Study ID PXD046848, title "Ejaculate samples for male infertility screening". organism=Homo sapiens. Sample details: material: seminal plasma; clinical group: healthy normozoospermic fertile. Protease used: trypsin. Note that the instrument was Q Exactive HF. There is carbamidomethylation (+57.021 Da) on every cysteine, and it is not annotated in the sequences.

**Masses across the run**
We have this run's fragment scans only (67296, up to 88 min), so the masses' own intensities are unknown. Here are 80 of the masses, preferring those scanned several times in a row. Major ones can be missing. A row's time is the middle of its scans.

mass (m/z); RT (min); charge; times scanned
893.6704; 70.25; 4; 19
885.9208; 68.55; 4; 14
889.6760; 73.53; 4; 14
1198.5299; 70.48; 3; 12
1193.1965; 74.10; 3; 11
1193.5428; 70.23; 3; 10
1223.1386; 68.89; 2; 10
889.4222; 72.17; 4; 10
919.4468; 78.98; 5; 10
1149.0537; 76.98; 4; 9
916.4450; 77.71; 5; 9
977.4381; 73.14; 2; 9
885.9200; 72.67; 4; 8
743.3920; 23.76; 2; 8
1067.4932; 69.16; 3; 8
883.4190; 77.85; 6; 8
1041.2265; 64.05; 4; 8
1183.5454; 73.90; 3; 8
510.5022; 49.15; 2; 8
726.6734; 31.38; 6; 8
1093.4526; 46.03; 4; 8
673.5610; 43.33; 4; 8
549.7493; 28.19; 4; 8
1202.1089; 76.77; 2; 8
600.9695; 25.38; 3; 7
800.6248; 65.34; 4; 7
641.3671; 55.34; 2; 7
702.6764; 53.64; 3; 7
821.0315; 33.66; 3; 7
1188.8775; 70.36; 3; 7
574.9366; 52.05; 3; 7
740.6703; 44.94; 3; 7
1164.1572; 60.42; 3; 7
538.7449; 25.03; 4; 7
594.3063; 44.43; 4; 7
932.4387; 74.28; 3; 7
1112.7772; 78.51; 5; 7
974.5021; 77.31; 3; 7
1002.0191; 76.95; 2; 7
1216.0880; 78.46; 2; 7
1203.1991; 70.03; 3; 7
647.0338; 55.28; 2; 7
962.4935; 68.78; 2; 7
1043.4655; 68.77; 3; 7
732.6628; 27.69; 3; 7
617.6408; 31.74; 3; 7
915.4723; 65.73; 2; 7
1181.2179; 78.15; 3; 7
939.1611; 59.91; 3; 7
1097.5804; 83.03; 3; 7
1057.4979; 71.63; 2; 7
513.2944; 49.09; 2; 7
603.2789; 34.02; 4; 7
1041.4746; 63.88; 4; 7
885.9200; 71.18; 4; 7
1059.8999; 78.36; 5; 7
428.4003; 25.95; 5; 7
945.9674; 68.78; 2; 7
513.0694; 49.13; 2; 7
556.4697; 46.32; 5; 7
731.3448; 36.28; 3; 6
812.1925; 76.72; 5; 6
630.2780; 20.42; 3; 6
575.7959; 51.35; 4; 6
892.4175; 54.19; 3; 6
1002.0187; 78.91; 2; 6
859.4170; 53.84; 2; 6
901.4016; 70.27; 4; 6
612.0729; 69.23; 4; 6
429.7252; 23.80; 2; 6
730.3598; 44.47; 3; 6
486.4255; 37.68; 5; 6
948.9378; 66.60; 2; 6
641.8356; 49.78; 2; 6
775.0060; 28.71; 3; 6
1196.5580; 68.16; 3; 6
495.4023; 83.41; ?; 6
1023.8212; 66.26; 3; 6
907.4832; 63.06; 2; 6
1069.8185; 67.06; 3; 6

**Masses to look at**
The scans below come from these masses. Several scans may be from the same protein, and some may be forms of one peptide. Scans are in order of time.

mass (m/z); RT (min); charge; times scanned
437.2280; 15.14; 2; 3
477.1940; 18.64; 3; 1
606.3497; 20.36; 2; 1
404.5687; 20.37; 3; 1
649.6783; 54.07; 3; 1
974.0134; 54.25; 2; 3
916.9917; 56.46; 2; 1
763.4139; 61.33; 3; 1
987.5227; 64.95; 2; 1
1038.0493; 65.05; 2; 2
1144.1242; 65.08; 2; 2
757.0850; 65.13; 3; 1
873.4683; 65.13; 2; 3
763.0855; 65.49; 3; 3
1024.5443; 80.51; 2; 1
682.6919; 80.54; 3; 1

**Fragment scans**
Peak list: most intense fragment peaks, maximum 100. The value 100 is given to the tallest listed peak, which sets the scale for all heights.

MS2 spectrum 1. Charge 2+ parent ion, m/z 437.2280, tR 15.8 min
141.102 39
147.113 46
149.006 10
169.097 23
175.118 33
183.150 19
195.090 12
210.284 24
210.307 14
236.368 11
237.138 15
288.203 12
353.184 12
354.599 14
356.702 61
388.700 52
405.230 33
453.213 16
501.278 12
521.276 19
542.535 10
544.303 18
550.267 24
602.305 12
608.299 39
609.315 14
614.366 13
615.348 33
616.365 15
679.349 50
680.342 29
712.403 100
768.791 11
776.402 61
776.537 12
Peptide call: PPASNM[Oxidation]LK
Assignment confidence: 0.99
From: Cysteine-rich secretory protein 1 (CRISP1, P54107) (or a close relative)
Matched peaks: y1 (147.11); y4 (521.28); y5 (608.30); y6 (679.35); y7 (776.40); y7²⁺ (388.70); b4 (353.18); y6-CH4SO (615.35); y7-CH4SO (712.40); y7-CH4SO²⁺ (356.70); b6-CH4SO (550.27); precursor-CH4SO²⁺ (405.23)

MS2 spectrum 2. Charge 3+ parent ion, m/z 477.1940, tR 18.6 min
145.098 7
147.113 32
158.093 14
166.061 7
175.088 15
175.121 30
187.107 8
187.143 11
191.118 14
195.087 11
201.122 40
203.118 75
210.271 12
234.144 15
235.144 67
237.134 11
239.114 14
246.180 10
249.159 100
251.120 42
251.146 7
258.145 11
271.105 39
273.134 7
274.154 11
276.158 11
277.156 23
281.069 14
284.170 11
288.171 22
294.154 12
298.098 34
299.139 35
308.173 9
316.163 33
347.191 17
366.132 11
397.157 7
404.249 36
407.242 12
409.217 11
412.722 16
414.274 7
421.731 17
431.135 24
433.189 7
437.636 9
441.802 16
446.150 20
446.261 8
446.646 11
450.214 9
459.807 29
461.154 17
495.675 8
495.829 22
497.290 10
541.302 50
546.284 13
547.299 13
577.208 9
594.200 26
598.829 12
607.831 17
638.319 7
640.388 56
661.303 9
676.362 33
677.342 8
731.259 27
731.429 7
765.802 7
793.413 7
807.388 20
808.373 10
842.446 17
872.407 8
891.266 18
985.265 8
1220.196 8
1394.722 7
Peptide call: YLYVCHYCHD
Assignment confidence: 0.99
From: a variant or close relative of Cysteine-rich secretory protein 1 (CRISP1, P54107)
Matched peaks: y2 (271.11); y3 (431.14); y4 (594.20); y5 (731.26); y5²⁺ (366.13); y6²⁺ (446.15); y7²⁺ (495.68); y8²⁺ (577.21); b2 (277.16); a2 (249.16)

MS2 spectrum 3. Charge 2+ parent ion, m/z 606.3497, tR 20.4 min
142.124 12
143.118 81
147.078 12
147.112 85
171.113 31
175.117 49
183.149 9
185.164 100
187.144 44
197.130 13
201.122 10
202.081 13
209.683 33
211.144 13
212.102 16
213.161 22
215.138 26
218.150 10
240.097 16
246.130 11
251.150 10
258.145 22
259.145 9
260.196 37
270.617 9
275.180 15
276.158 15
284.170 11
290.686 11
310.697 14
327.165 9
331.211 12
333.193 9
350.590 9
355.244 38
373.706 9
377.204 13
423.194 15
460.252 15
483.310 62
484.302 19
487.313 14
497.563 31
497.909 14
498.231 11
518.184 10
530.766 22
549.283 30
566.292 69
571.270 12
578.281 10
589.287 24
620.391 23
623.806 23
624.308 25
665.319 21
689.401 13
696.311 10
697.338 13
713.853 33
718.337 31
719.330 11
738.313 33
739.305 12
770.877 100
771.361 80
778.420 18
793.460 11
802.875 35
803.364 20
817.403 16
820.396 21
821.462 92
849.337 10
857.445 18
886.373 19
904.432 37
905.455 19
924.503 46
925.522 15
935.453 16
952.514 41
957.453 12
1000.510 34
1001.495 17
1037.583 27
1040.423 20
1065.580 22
Peptide call: RVVPPASNMLK
Assignment confidence: 0.98
From: Cysteine-rich secretory protein 1 (CRISP1, P54107)
Matched peaks: y1 (147.11); y2 (260.20); y8 (857.45); b3 (355.24); b5²⁺ (275.18); b6 (620.39); b6²⁺ (310.70); b8 (821.46); b9 (952.51); b10 (1065.58); y10-H2O (1037.58); b7-H2O (689.40); a9 (924.50)

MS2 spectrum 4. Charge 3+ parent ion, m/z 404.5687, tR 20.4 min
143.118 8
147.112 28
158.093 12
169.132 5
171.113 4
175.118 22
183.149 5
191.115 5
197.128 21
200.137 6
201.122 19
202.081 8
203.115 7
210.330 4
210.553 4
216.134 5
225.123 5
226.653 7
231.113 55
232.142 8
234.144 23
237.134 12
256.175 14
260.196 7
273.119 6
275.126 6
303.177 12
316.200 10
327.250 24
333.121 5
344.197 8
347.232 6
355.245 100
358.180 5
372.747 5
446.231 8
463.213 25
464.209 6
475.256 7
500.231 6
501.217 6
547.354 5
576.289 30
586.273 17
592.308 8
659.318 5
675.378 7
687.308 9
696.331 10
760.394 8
Same neutral mass as scan 3, at another charge and at about the same time. The peaks in common include that scan's b3, y1 and y2.
Peptide call: RVVPPASNMLK
Assignment confidence: 0.99
From: Cysteine-rich secretory protein 1 (CRISP1, P54107)
Matched peaks: y1 (147.11); y2 (260.20); y5 (592.31); y7 (760.39); b2 (256.18); b3 (355.25); b4²⁺ (226.65); a3 (327.25); internal ASN (273.12); internal SNM (333.12)

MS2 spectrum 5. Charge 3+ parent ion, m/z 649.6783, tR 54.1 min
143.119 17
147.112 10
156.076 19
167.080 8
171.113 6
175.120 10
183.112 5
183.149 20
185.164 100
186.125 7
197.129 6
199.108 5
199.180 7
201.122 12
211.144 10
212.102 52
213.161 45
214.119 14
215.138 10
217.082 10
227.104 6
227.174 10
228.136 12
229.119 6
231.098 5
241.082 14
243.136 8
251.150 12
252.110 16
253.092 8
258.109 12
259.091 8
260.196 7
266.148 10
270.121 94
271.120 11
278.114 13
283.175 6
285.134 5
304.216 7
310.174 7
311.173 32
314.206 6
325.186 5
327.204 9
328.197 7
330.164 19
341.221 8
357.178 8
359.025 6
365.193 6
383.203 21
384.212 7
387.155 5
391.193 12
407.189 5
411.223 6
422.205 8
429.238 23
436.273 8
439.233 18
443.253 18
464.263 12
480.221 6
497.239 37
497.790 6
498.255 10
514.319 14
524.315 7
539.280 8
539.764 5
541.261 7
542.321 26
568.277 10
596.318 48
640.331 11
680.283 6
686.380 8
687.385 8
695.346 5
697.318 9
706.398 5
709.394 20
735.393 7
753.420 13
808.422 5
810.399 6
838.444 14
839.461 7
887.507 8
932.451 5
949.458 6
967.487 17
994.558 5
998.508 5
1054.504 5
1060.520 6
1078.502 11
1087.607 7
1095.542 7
Peptide call: LVTDLPNVQEEIVNIHN
Assignment confidence: 0.99
From: Cysteine-rich secretory protein 1 (CRISP1, P54107)
Matched peaks: y2 (270.12); y3 (383.20); y4 (497.24); y5 (596.32); y6 (709.39); y7 (838.44); y8 (967.49); y9 (1095.54); b2 (213.16); b3 (314.21); b4 (429.24); b5 (542.32); b7 (753.42); y2-H2O (252.11); y2-NH3 (253.09); y3-H2O (365.19); y4-NH3 (480.22); y8-H2O (949.46); y9-NH3 (1078.50); y9-H2O²⁺ (539.28); y9-NH3²⁺ (539.76); y14-H2O²⁺ (808.42); b4-H2O (411.22); b5-H2O (524.32); b7-H2O (735.39); a2 (185.16); internal VT-H2O (183.11); internal LP-CO (183.15); internal NV-CO (186.13); internal VT (201.12); internal LP (211.14); internal PN (212.10); internal NV (214.12); internal EI-CO (215.14); internal TD (217.08); internal VQ (228.14); internal DL (229.12); internal EE-CO (231.10); internal EE-H2O (241.08); internal EI (243.14); internal IH (251.15); internal QE (258.11); internal EE (259.09); internal PNV (311.17); internal LPN (325.19); internal IVN (327.20); internal VQE (357.18); internal QEE (387.16); internal PNVQ (439.23); internal VNIH (464.26); internal PNVQE (568.28); internal PNVQEE (697.32)

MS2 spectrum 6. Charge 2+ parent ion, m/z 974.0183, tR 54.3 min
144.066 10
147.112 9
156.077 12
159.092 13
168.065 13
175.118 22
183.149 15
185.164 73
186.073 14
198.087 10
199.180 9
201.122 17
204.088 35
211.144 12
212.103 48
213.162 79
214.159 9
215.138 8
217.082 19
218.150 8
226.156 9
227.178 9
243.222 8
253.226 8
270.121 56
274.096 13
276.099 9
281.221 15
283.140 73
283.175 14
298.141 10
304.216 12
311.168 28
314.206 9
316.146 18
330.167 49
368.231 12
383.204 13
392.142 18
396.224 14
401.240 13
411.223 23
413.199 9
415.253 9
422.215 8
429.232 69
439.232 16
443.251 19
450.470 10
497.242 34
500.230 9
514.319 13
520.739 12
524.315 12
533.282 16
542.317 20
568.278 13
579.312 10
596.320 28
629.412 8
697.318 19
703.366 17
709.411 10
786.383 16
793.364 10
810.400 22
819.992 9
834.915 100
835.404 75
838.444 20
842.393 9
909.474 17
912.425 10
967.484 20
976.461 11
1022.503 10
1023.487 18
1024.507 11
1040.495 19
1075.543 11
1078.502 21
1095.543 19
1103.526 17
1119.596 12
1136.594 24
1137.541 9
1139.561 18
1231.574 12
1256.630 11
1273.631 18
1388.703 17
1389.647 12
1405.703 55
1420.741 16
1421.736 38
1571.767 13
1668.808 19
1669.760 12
The same neutral mass as scan 5, at another charge and at about the same time. Recurring here: scan 5's y2, y3, y4, y5, y6, y7, y8 and y9.
Peptide call: LVTDLPNVQEEIVNIHN
Assignment confidence: 0.99
From: Cysteine-rich secretory protein 1 (CRISP1, P54107)
Matched peaks: y2 (270.12); y3 (383.20); y4 (497.24); y5 (596.32); y6 (709.41); y7 (838.44); y8 (967.48); y9 (1095.54); y12 (1405.70); y12²⁺ (703.37); b2 (213.16); b3 (314.21); b4 (429.23); b5 (542.32); y9-NH3 (1078.50); y12-NH3 (1388.70); b4-H2O (411.22); b5-H2O (524.32); a2 (185.16); a4 (401.24); internal TDL (330.17); internal PNVQ (439.23); internal PNVQEE (697.32)

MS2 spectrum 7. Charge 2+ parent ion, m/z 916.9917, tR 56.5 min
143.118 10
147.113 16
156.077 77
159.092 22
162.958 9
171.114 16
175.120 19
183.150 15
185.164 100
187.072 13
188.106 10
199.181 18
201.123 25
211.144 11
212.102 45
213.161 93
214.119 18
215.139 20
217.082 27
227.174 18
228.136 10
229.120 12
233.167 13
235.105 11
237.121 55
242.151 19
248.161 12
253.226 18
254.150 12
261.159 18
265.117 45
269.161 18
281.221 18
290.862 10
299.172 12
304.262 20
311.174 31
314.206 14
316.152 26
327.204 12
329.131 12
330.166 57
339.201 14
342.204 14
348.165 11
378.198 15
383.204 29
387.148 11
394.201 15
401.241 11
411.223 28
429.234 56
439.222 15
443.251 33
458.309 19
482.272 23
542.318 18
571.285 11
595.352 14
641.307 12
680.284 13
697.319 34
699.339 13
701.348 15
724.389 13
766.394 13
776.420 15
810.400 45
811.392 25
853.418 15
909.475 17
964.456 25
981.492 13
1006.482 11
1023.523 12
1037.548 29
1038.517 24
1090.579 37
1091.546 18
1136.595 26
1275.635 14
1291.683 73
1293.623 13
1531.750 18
Against scan 5, the neutral mass is about 114.04 Da lighter. Recurring here: scan 5's b2, b3, b4 and b5. Moved by the same mass: that scan's y2 to 156.08 (y1 here), y3 to 269.16 (y2 here), y4 to 383.20 (y3 here), y5 to 482.27 (y4 here), y6 to 595.35 (y5 here).
Peptide call: LVTDLPNVQEEIVNIH
Assignment confidence: 0.99
From: Cysteine-rich secretory protein 1 (CRISP1, P54107)
Matched peaks: y1 (156.08); y2 (269.16); y3 (383.20); y4 (482.27); y5 (595.35); y6 (724.39); y8 (981.49); y11 (1291.68); b2 (213.16); b3 (314.21); b4 (429.23); b5 (542.32); b4-H2O (411.22); a2 (185.16); a4 (401.24); internal PNV (311.17); internal VTD (316.15); internal IVN (327.20); internal TDL (330.17); internal EIV (342.20); internal QEE (387.15); internal PNVQEE (697.32)

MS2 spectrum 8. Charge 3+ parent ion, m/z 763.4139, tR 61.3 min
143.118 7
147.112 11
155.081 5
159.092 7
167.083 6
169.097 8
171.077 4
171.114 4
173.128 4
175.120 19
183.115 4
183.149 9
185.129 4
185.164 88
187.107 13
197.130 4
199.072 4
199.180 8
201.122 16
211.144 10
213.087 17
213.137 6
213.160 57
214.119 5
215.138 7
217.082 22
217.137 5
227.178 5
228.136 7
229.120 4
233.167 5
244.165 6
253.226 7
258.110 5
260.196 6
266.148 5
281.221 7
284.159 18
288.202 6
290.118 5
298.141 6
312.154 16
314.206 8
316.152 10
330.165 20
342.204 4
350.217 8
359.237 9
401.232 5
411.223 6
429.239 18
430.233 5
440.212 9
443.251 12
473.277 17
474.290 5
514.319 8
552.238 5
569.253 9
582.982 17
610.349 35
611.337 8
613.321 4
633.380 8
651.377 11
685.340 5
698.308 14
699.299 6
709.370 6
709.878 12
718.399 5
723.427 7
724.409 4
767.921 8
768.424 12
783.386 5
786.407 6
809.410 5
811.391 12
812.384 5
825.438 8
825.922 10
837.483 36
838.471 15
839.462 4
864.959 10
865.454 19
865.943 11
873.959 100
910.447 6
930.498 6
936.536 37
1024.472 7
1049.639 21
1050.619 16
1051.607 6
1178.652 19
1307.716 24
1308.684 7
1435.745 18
Relative to scan 6, the neutral mass is about 341.20 Da heavier. The peaks in common include scan 6's b2, b3 and b4. Moved by the same mass, divided by the ion's charge: that scan's y12²⁺ to 873.96 (y15²⁺ here).
Peptide call: LVTDLPN[Deamidated]VQEEIVNIHNALR
Assignment confidence: 0.98
From: Cysteine-rich secretory protein 1 (CRISP1, P54107)
Matched peaks: y1 (175.12); y2 (288.20); y3 (359.24); y4 (473.28); y5 (610.35); y6 (723.43); y7 (837.48); y8 (936.54); y9 (1049.64); y10 (1178.65); y11 (1307.72); y12 (1435.75); y12²⁺ (718.40); y13²⁺ (767.92); y14²⁺ (825.44); y15²⁺ (873.96); y16²⁺ (930.50); b2 (213.16); b3 (314.21); b4 (429.24); y12-H2O²⁺ (709.37); y12-NH3²⁺ (709.88); y15-H2O²⁺ (864.96); y15-NH3²⁺ (865.45); b4-H2O (411.22); a2 (185.16); internal VT-CO (173.13); internal VT-H2O (183.12); internal LP-CO (183.15); internal AL (185.13); internal TD-H2O (199.07); internal VT (201.12); internal LP (211.14); internal PN[Deamidated] (213.09); internal VN (214.12); internal TD (217.08); internal VQ (228.14); internal DL (229.12); internal QE (258.11); internal VTD-H2O (298.14); internal PN[Deamidated]V (312.15); internal VTD (316.15); internal TDL (330.17); internal EIV (342.20); internal PN[Deamidated]VQ (440.21); internal PN[Deamidated]VQE (569.25); y13²⁺ M+1 (768.42)

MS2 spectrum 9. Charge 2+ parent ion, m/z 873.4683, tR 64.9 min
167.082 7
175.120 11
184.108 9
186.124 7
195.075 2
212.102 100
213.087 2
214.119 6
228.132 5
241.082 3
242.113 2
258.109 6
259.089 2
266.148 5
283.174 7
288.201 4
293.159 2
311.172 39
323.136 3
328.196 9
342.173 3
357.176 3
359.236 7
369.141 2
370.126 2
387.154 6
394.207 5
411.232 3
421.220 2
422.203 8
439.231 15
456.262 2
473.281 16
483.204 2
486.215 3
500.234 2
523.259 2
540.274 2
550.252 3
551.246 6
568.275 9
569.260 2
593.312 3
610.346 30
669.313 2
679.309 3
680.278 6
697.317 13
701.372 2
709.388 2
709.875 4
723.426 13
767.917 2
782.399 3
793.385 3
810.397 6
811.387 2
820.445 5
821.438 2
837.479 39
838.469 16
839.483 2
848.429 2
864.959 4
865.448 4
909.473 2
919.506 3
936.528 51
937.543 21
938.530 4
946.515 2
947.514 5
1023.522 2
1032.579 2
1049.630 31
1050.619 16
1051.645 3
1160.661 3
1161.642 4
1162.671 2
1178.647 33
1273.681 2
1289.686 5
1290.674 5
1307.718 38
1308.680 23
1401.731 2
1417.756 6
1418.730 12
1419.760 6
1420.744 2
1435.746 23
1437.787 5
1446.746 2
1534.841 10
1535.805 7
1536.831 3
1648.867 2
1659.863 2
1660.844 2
Against scan 8, the neutral mass is about 542.30 Da lighter. Recurring here: scan 8's y6, y7, y8, y9, y10, y11, y12 and y13²⁺.
Peptide call: PNVQEEIVNIHNALR
Assignment confidence: 0.99
From: Cysteine-rich secretory protein 1 (CRISP1, P54107)
Matched peaks: y1 (175.12); y2 (288.20); y3 (359.24); y4 (473.28); y5 (610.35); y6 (723.43); y7 (837.48); y8 (936.53); y9 (1049.63); y10 (1178.65); y11 (1307.72); y12 (1435.75); y13 (1534.84); y13²⁺ (767.92); y14 (1648.87); b2 (212.10); b3 (311.17); b4 (439.23); b5 (568.28); b6 (697.32); b7 (810.40); b8 (909.47); b9 (1023.52); y4-NH3 (456.26); y5-NH3 (593.31); y7-NH3 (820.45); y8-NH3 (919.51); y9-NH3 (1032.58); y10-H2O (1160.66); y10-NH3 (1161.64); y11-H2O (1289.69); y11-NH3 (1290.67); y12-H2O (1417.76); y12-NH3 (1418.73); y12-H2O²⁺ (709.39); y12-NH3²⁺ (709.88); b2-NH3 (195.08); b3-H2O (293.16); b4-H2O (421.22); b4-NH3 (422.20); b5-H2O (550.25); b5-NH3 (551.25); b6-H2O (679.31); b6-NH3 (680.28); b7-NH3 (793.39); a2 (184.11); a3 (283.17); precursor-NH3²⁺ (864.96); internal NV-CO (186.12); internal NV (214.12); internal QE (258.11); internal VQE (357.18); internal QEE-H2O (369.14); internal QEE (387.15); internal QEEI (500.23)

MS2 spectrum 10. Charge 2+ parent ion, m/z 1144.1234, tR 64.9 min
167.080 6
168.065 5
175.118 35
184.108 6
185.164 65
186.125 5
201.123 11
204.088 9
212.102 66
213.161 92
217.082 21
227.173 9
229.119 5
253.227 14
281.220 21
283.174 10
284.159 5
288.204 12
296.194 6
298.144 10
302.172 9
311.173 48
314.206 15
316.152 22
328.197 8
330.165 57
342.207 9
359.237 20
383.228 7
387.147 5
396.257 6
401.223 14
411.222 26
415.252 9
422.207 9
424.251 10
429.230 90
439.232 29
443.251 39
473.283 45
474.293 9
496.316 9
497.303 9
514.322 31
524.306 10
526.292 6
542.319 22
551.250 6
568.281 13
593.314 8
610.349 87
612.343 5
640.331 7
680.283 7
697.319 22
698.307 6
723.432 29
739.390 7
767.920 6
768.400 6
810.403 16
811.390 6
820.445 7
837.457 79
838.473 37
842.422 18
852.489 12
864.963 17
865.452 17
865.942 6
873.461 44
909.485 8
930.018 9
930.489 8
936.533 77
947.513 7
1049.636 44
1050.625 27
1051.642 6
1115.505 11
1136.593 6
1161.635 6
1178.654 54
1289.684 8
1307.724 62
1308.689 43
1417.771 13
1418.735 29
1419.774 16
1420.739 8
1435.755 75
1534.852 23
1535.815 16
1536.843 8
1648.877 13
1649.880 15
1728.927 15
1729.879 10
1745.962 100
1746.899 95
Against scan 8, this peptide measures about 0.99 Da lighter. Recurring here: scan 8's y5, y6, y8, y9, y10, y11, y12 and y13²⁺. Moved by the same mass, divided by the ion's charge: that scan's y15²⁺ to 873.46, y16²⁺ to 930.02.
Peptide call: LVTDLPNVQEEIVNIHNALR
Assignment confidence: 0.99
From: Cysteine-rich secretory protein 1 (CRISP1, P54107)
Matched peaks: y1 (175.12); y2 (288.20); y3 (359.24); y4 (473.28); y5 (610.35); y6 (723.43); y7 (837.46); y8 (936.53); y9 (1049.64); y10 (1178.65); y11 (1307.72); y12 (1435.76); y13 (1534.85); y13²⁺ (767.92); y14 (1648.88); y15 (1745.96); y15²⁺ (873.46); y16²⁺ (930.02); b2 (213.16); b3 (314.21); b4 (429.23); b5 (542.32); b8 (852.49); y3-NH3 (342.21); y5-NH3 (593.31); y7-NH3 (820.45); y10-NH3 (1161.64); y11-H2O (1289.68); y12-H2O (1417.77); y12-NH3 (1418.74); y15-NH3 (1728.93); y15-NH3²⁺ (864.96); b3-H2O (296.19); b4-H2O (411.22); b5-H2O (524.31); a2 (185.16); a5 (514.32); internal PN-CO (184.11); internal VT (201.12); internal PN (212.10); internal TD (217.08); internal DL (229.12); internal PNV (311.17); internal VTD (316.15); internal TDL (330.17); internal PNVQ (439.23); internal PNVQEE (697.32); y14 M+1 (1649.88)

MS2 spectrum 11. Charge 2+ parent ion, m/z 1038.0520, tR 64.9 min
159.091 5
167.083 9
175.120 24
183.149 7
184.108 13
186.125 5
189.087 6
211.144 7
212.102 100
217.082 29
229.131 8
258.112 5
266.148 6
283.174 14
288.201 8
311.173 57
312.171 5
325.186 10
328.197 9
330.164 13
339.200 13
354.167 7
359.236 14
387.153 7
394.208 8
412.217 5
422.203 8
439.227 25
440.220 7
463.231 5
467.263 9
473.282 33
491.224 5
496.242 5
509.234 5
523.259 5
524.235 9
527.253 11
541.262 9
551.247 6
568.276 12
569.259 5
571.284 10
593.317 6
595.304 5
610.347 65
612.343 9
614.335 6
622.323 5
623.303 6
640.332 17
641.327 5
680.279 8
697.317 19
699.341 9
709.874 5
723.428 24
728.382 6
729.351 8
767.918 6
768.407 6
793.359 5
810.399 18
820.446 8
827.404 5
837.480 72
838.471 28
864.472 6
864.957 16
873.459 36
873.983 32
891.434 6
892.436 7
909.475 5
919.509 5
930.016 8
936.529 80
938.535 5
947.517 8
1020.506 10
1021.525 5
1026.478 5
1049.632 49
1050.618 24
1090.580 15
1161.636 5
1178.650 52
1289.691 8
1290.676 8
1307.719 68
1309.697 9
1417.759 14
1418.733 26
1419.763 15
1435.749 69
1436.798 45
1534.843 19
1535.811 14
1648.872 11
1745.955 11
Compared with scan 10, the neutral mass is about 212.14 Da lighter. Recurring here: scan 10's y11, y12, y13, y13²⁺, y14, y15, y15²⁺ and y16²⁺. Shifted by that mass: that scan's b4 to 217.08 (b2 here), b8 to 640.33 (b6 here).
Peptide call: TDLPNVQEEIVNIHNALR
Assignment confidence: 0.99
From: Cysteine-rich secretory protein 1 (CRISP1, P54107)
Matched peaks: y1 (175.12); y2 (288.20); y3 (359.24); y4 (473.28); y5 (610.35); y6 (723.43); y7 (837.48); y8 (936.53); y9 (1049.63); y10 (1178.65); y11 (1307.72); y12 (1435.75); y13 (1534.84); y13²⁺ (767.92); y14 (1648.87); y15 (1745.96); y15²⁺ (873.46); y16²⁺ (930.02); b2 (217.08); b3 (330.16); b5 (541.26); b6 (640.33); b9 (1026.48); y5-NH3 (593.32); y7-NH3 (820.45); y8-NH3 (919.51); y10-NH3 (1161.64); y11-H2O (1289.69); y11-NH3 (1290.68); y12-H2O (1417.76); y12-NH3 (1418.73); y12-NH3²⁺ (709.87); y15-H2O²⁺ (864.47); y15-NH3²⁺ (864.96); b5-H2O (523.26); b5-NH3 (524.24); b6-H2O (622.32); b6-NH3 (623.30); a2 (189.09); internal LP-CO (183.15); internal PN-CO (184.11); internal LP (211.14); internal PN (212.10); internal PNV (311.17); internal LPN (325.19); internal QEE (387.15); internal PNVQ (439.23); internal PNVQE (568.28); internal PNVQEE (697.32)

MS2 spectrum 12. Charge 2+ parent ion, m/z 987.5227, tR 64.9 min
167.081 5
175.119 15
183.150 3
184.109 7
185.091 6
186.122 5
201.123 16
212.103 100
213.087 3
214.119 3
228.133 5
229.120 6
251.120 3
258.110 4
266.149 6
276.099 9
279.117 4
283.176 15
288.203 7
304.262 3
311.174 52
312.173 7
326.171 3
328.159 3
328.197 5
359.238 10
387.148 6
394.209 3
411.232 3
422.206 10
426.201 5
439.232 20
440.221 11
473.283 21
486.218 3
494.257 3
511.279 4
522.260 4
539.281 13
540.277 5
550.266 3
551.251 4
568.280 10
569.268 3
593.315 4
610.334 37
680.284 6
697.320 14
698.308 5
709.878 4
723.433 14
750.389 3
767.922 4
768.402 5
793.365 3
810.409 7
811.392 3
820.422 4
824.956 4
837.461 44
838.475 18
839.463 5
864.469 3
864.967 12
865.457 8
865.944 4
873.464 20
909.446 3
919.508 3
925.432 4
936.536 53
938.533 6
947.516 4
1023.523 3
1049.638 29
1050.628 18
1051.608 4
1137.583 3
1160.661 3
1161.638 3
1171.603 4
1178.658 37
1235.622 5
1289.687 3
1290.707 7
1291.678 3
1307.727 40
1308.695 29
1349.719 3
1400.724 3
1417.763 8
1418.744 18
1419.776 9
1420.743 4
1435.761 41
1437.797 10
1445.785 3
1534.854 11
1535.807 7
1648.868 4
Relative to scan 11, the neutral mass is about 101.06 Da lighter. Shared peaks include scan 11's y9, y10, y11, y12, y13, y13²⁺, y14 and y15²⁺. Shifted by that mass: that scan's b6 to 539.28 (b5 here), b9 to 925.43 (b8 here).
Peptide call: DLPNVQEEIVNIHNALR
Assignment confidence: 0.99
From: Cysteine-rich secretory protein 1 (CRISP1, P54107)
Matched peaks: y1 (175.12); y2 (288.20); y3 (359.24); y4 (473.28); y5 (610.33); y6 (723.43); y7 (837.46); y8 (936.54); y9 (1049.64); y10 (1178.66); y11 (1307.73); y12 (1435.76); y13 (1534.85); y13²⁺ (767.92); y14 (1648.87); y14²⁺ (824.96); y15²⁺ (873.46); b2 (229.12); b3 (326.17); b4 (440.22); b5 (539.28); b8 (925.43); b10 (1137.58); y5-NH3 (593.32); y8-NH3 (919.51); y10-H2O (1160.66); y10-NH3 (1161.64); y11-H2O (1289.69); y12-H2O (1417.76); y12-NH3 (1418.74); y12-NH3²⁺ (709.88); y15-H2O²⁺ (864.47); y15-NH3²⁺ (864.97); b4-H2O (422.21); b5-NH3 (522.26); a2 (201.12); internal PN-CO (184.11); internal NV-CO (186.12); internal PN (212.10); internal NV (214.12); internal VQ (228.13); internal QE (258.11); internal PNV (311.17); internal QEE (387.15); internal PNVQ (439.23); internal VQEE (486.22)

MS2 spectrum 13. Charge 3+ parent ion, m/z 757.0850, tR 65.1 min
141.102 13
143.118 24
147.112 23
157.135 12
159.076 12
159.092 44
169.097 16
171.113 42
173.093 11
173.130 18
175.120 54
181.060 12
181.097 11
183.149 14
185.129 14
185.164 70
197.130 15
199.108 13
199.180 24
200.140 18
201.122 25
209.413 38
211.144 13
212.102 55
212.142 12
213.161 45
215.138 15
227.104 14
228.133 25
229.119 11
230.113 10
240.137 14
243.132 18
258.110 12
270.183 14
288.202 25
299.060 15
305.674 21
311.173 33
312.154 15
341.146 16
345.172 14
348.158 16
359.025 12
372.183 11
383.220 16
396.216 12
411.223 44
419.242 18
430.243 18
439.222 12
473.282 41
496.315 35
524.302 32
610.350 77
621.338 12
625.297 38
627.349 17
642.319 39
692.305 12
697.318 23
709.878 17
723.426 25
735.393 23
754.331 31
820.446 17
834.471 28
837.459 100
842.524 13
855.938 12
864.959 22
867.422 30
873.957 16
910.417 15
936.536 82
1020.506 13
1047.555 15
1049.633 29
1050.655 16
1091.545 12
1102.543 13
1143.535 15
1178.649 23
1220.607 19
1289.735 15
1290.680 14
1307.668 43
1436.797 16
Peptide call: LVT[Dehydrated]DLPNVQEEIVNIHNALR
Assignment confidence: 0.45
Could also be: LVTD[Dehydrated]LPNVQEEIVNIHNALR (0.40); none of these (0.15)
These differ only in where the modification sits.
From: Cysteine-rich secretory protein 1 (CRISP1, P54107)
Matched peaks, assuming the first: y1 (175.12); y2 (288.20); y4 (473.28); y5 (610.35); y5²⁺ (305.67); y6 (723.43); y7 (837.46); y7²⁺ (419.24); y8 (936.54); y9 (1049.63); y10 (1178.65); b2 (213.16); b4 (411.22); b5 (524.30); b7 (735.39); b8 (834.47); b11 (1220.61); y7-NH3 (820.45); y11-NH3 (1290.68); y12-NH3²⁺ (709.88); y15-NH3²⁺ (864.96); a2 (185.16); a5 (496.32); internal PNV (311.17); internal T[Dehydrated]DL (312.15); internal PNVQEE (697.32)

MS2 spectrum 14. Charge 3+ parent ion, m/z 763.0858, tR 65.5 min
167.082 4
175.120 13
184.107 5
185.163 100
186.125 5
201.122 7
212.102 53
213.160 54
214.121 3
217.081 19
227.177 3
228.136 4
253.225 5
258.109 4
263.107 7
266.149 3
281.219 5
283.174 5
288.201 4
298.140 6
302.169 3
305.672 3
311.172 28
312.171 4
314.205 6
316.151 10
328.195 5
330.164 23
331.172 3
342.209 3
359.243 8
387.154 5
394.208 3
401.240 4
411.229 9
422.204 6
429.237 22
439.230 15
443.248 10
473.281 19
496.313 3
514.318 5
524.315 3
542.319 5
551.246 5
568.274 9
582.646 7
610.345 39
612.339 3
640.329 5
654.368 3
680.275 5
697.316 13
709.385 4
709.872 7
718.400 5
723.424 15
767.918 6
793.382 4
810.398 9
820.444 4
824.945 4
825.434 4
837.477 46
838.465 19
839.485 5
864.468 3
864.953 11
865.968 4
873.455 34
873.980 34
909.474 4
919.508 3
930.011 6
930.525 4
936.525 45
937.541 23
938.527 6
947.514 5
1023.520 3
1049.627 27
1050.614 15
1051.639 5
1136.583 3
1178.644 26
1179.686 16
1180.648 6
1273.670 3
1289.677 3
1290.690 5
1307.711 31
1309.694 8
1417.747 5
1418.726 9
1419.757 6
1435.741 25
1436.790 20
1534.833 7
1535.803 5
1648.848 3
The same neutral mass as scan 10, at another charge. The peaks in common include that scan's y10, y11, y12, y13, y13²⁺, y14, y15²⁺ and y16²⁺.
Peptide call: LVTDLPNVQEEIVNIHNALR
Assignment confidence: 0.99
From: Cysteine-rich secretory protein 1 (CRISP1, P54107)
Matched peaks: y1 (175.12); y2 (288.20); y3 (359.24); y4 (473.28); y5 (610.35); y5²⁺ (305.67); y6 (723.42); y7 (837.48); y8 (936.53); y9 (1049.63); y10 (1178.64); y11 (1307.71); y11²⁺ (654.37); y12 (1435.74); y12²⁺ (718.40); y13 (1534.83); y13²⁺ (767.92); y14 (1648.85); y14²⁺ (824.95); y15²⁺ (873.46); y16²⁺ (930.01); b2 (213.16); b3 (314.21); b4 (429.24); b5 (542.32); y3-NH3 (342.21); y7-NH3 (820.44); y8-NH3 (919.51); y11-H2O (1289.68); y11-NH3 (1290.69); y12-H2O (1417.75); y12-NH3 (1418.73); y12-H2O²⁺ (709.39); y12-NH3²⁺ (709.87); y15-H2O²⁺ (864.47); y15-NH3²⁺ (864.95); b4-H2O (411.23); b5-H2O (524.32); a2 (185.16); a4 (401.24); internal PN-CO (184.11); internal NV-CO (186.13); internal VT (201.12); internal PN (212.10); internal NV (214.12); internal TD (217.08); internal VQ (228.14); internal QE (258.11); internal VTD-H2O (298.14); internal PNV (311.17); internal VTD (316.15); internal TDL (330.16); internal QEE (387.15); internal PNVQ (439.23); internal PNVQE (568.27); internal PNVQEE (697.32)

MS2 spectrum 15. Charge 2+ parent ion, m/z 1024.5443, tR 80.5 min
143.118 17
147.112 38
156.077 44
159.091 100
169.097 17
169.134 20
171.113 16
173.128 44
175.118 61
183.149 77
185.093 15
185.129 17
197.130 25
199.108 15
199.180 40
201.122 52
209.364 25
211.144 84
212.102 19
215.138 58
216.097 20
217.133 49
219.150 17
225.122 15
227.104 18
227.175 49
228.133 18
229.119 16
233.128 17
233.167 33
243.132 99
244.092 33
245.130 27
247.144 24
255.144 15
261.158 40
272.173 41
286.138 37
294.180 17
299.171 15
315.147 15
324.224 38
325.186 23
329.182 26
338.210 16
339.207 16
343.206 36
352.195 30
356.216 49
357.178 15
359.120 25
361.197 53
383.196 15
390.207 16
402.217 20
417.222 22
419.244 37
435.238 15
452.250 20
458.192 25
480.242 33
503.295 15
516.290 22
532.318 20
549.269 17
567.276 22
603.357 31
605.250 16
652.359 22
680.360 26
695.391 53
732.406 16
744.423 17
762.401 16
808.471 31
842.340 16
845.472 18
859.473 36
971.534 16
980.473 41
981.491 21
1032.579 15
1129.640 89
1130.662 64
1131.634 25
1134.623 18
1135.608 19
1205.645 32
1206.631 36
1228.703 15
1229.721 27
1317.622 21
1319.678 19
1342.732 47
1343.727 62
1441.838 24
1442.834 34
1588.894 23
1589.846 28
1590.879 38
Peptide call: GDADVFVNVGNLLEFLAPR as its M+2 isotope
Assignment confidence: 0.98
From: UDP-GlcNAc:betaGal beta-1,3-N-acetylglucosaminyltransferase 9 (B3GNT9, Q6UX72)
Matched peaks: y1 (175.12); y2 (272.17); y3 (343.21); y5 (603.36); y6 (732.41); y7 (845.47); y10 (1129.64); y11 (1228.70); y12 (1342.73); y13 (1441.84); y14 (1588.89); b3 (244.09); b4 (359.12); b5 (458.19); b6 (605.25); y2-NH3 (255.14); a3 (216.10); y12 M+1 (1343.73); y13 M+1 (1442.83)

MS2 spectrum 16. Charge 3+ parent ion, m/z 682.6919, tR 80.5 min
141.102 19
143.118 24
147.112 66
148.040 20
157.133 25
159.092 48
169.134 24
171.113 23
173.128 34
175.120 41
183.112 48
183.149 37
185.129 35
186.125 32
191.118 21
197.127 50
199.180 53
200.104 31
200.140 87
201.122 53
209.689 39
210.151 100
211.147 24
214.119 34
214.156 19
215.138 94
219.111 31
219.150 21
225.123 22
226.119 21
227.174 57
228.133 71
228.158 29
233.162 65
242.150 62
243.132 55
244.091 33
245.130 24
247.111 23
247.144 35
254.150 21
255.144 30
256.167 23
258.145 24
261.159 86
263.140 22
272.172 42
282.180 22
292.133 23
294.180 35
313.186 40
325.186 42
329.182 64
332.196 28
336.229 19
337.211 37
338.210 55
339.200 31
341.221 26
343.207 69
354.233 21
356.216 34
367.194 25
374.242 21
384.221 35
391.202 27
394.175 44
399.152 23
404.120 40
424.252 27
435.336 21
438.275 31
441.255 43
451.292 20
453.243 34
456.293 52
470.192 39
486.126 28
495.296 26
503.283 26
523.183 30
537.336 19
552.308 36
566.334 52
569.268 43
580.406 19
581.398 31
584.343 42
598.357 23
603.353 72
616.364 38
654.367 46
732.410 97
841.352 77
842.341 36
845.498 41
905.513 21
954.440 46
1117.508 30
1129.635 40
Peptide call: GDADVFVNVGNLLEFLAPR
Assignment confidence: 0.90
From: UDP-GlcNAc:betaGal beta-1,3-N-acetylglucosaminyltransferase 9 (B3GNT9, Q6UX72)
Matched peaks: y1 (175.12); y2 (272.17); y3 (343.21); y4 (456.29); y5 (603.35); y6 (732.41); y7 (845.50); y10 (1129.64); b3 (244.09); y2-NH3 (255.14)

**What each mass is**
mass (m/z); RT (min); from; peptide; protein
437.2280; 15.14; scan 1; PPASNM[Oxidation]LK; CRISP1 (or a close relative)
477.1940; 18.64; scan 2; YLYVCHYCHD; a variant or close relative of CRISP1
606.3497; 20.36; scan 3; RVVPPASNMLK; CRISP1
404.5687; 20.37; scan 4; RVVPPASNMLK; CRISP1
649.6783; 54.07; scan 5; LVTDLPNVQEEIVNIHN; CRISP1
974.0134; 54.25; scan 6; LVTDLPNVQEEIVNIHN; CRISP1
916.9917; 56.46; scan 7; LVTDLPNVQEEIVNIH; CRISP1
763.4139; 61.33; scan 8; LVTDLPN[Deamidated]VQEEIVNIHNALR; CRISP1
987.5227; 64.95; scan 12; DLPNVQEEIVNIHNALR; CRISP1
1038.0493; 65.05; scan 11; TDLPNVQEEIVNIHNALR; CRISP1
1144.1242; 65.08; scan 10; LVTDLPNVQEEIVNIHNALR; CRISP1
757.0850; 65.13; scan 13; LVT[Dehydrated]DLPNVQEEIVNIHNALR (site uncertain); CRISP1
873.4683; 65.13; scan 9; PNVQEEIVNIHNALR; CRISP1
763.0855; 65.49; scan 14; LVTDLPNVQEEIVNIHNALR; CRISP1
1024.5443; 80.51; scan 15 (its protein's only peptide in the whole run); GDADVFVNVGNLLEFLAPR as its M+2 isotope; B3GNT9 (rests on one peptide)
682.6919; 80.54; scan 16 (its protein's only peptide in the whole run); GDADVFVNVGNLLEFLAPR; B3GNT9 (rests on one peptide)

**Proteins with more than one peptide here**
- Scans 1, 2, 3, 4, 5, 6, 7, 8, 9, 10, 11, 12, 13 and 14: 9 peptides of Cysteine-rich secretory protein 1 (CRISP1, P54107) or of its close relatives.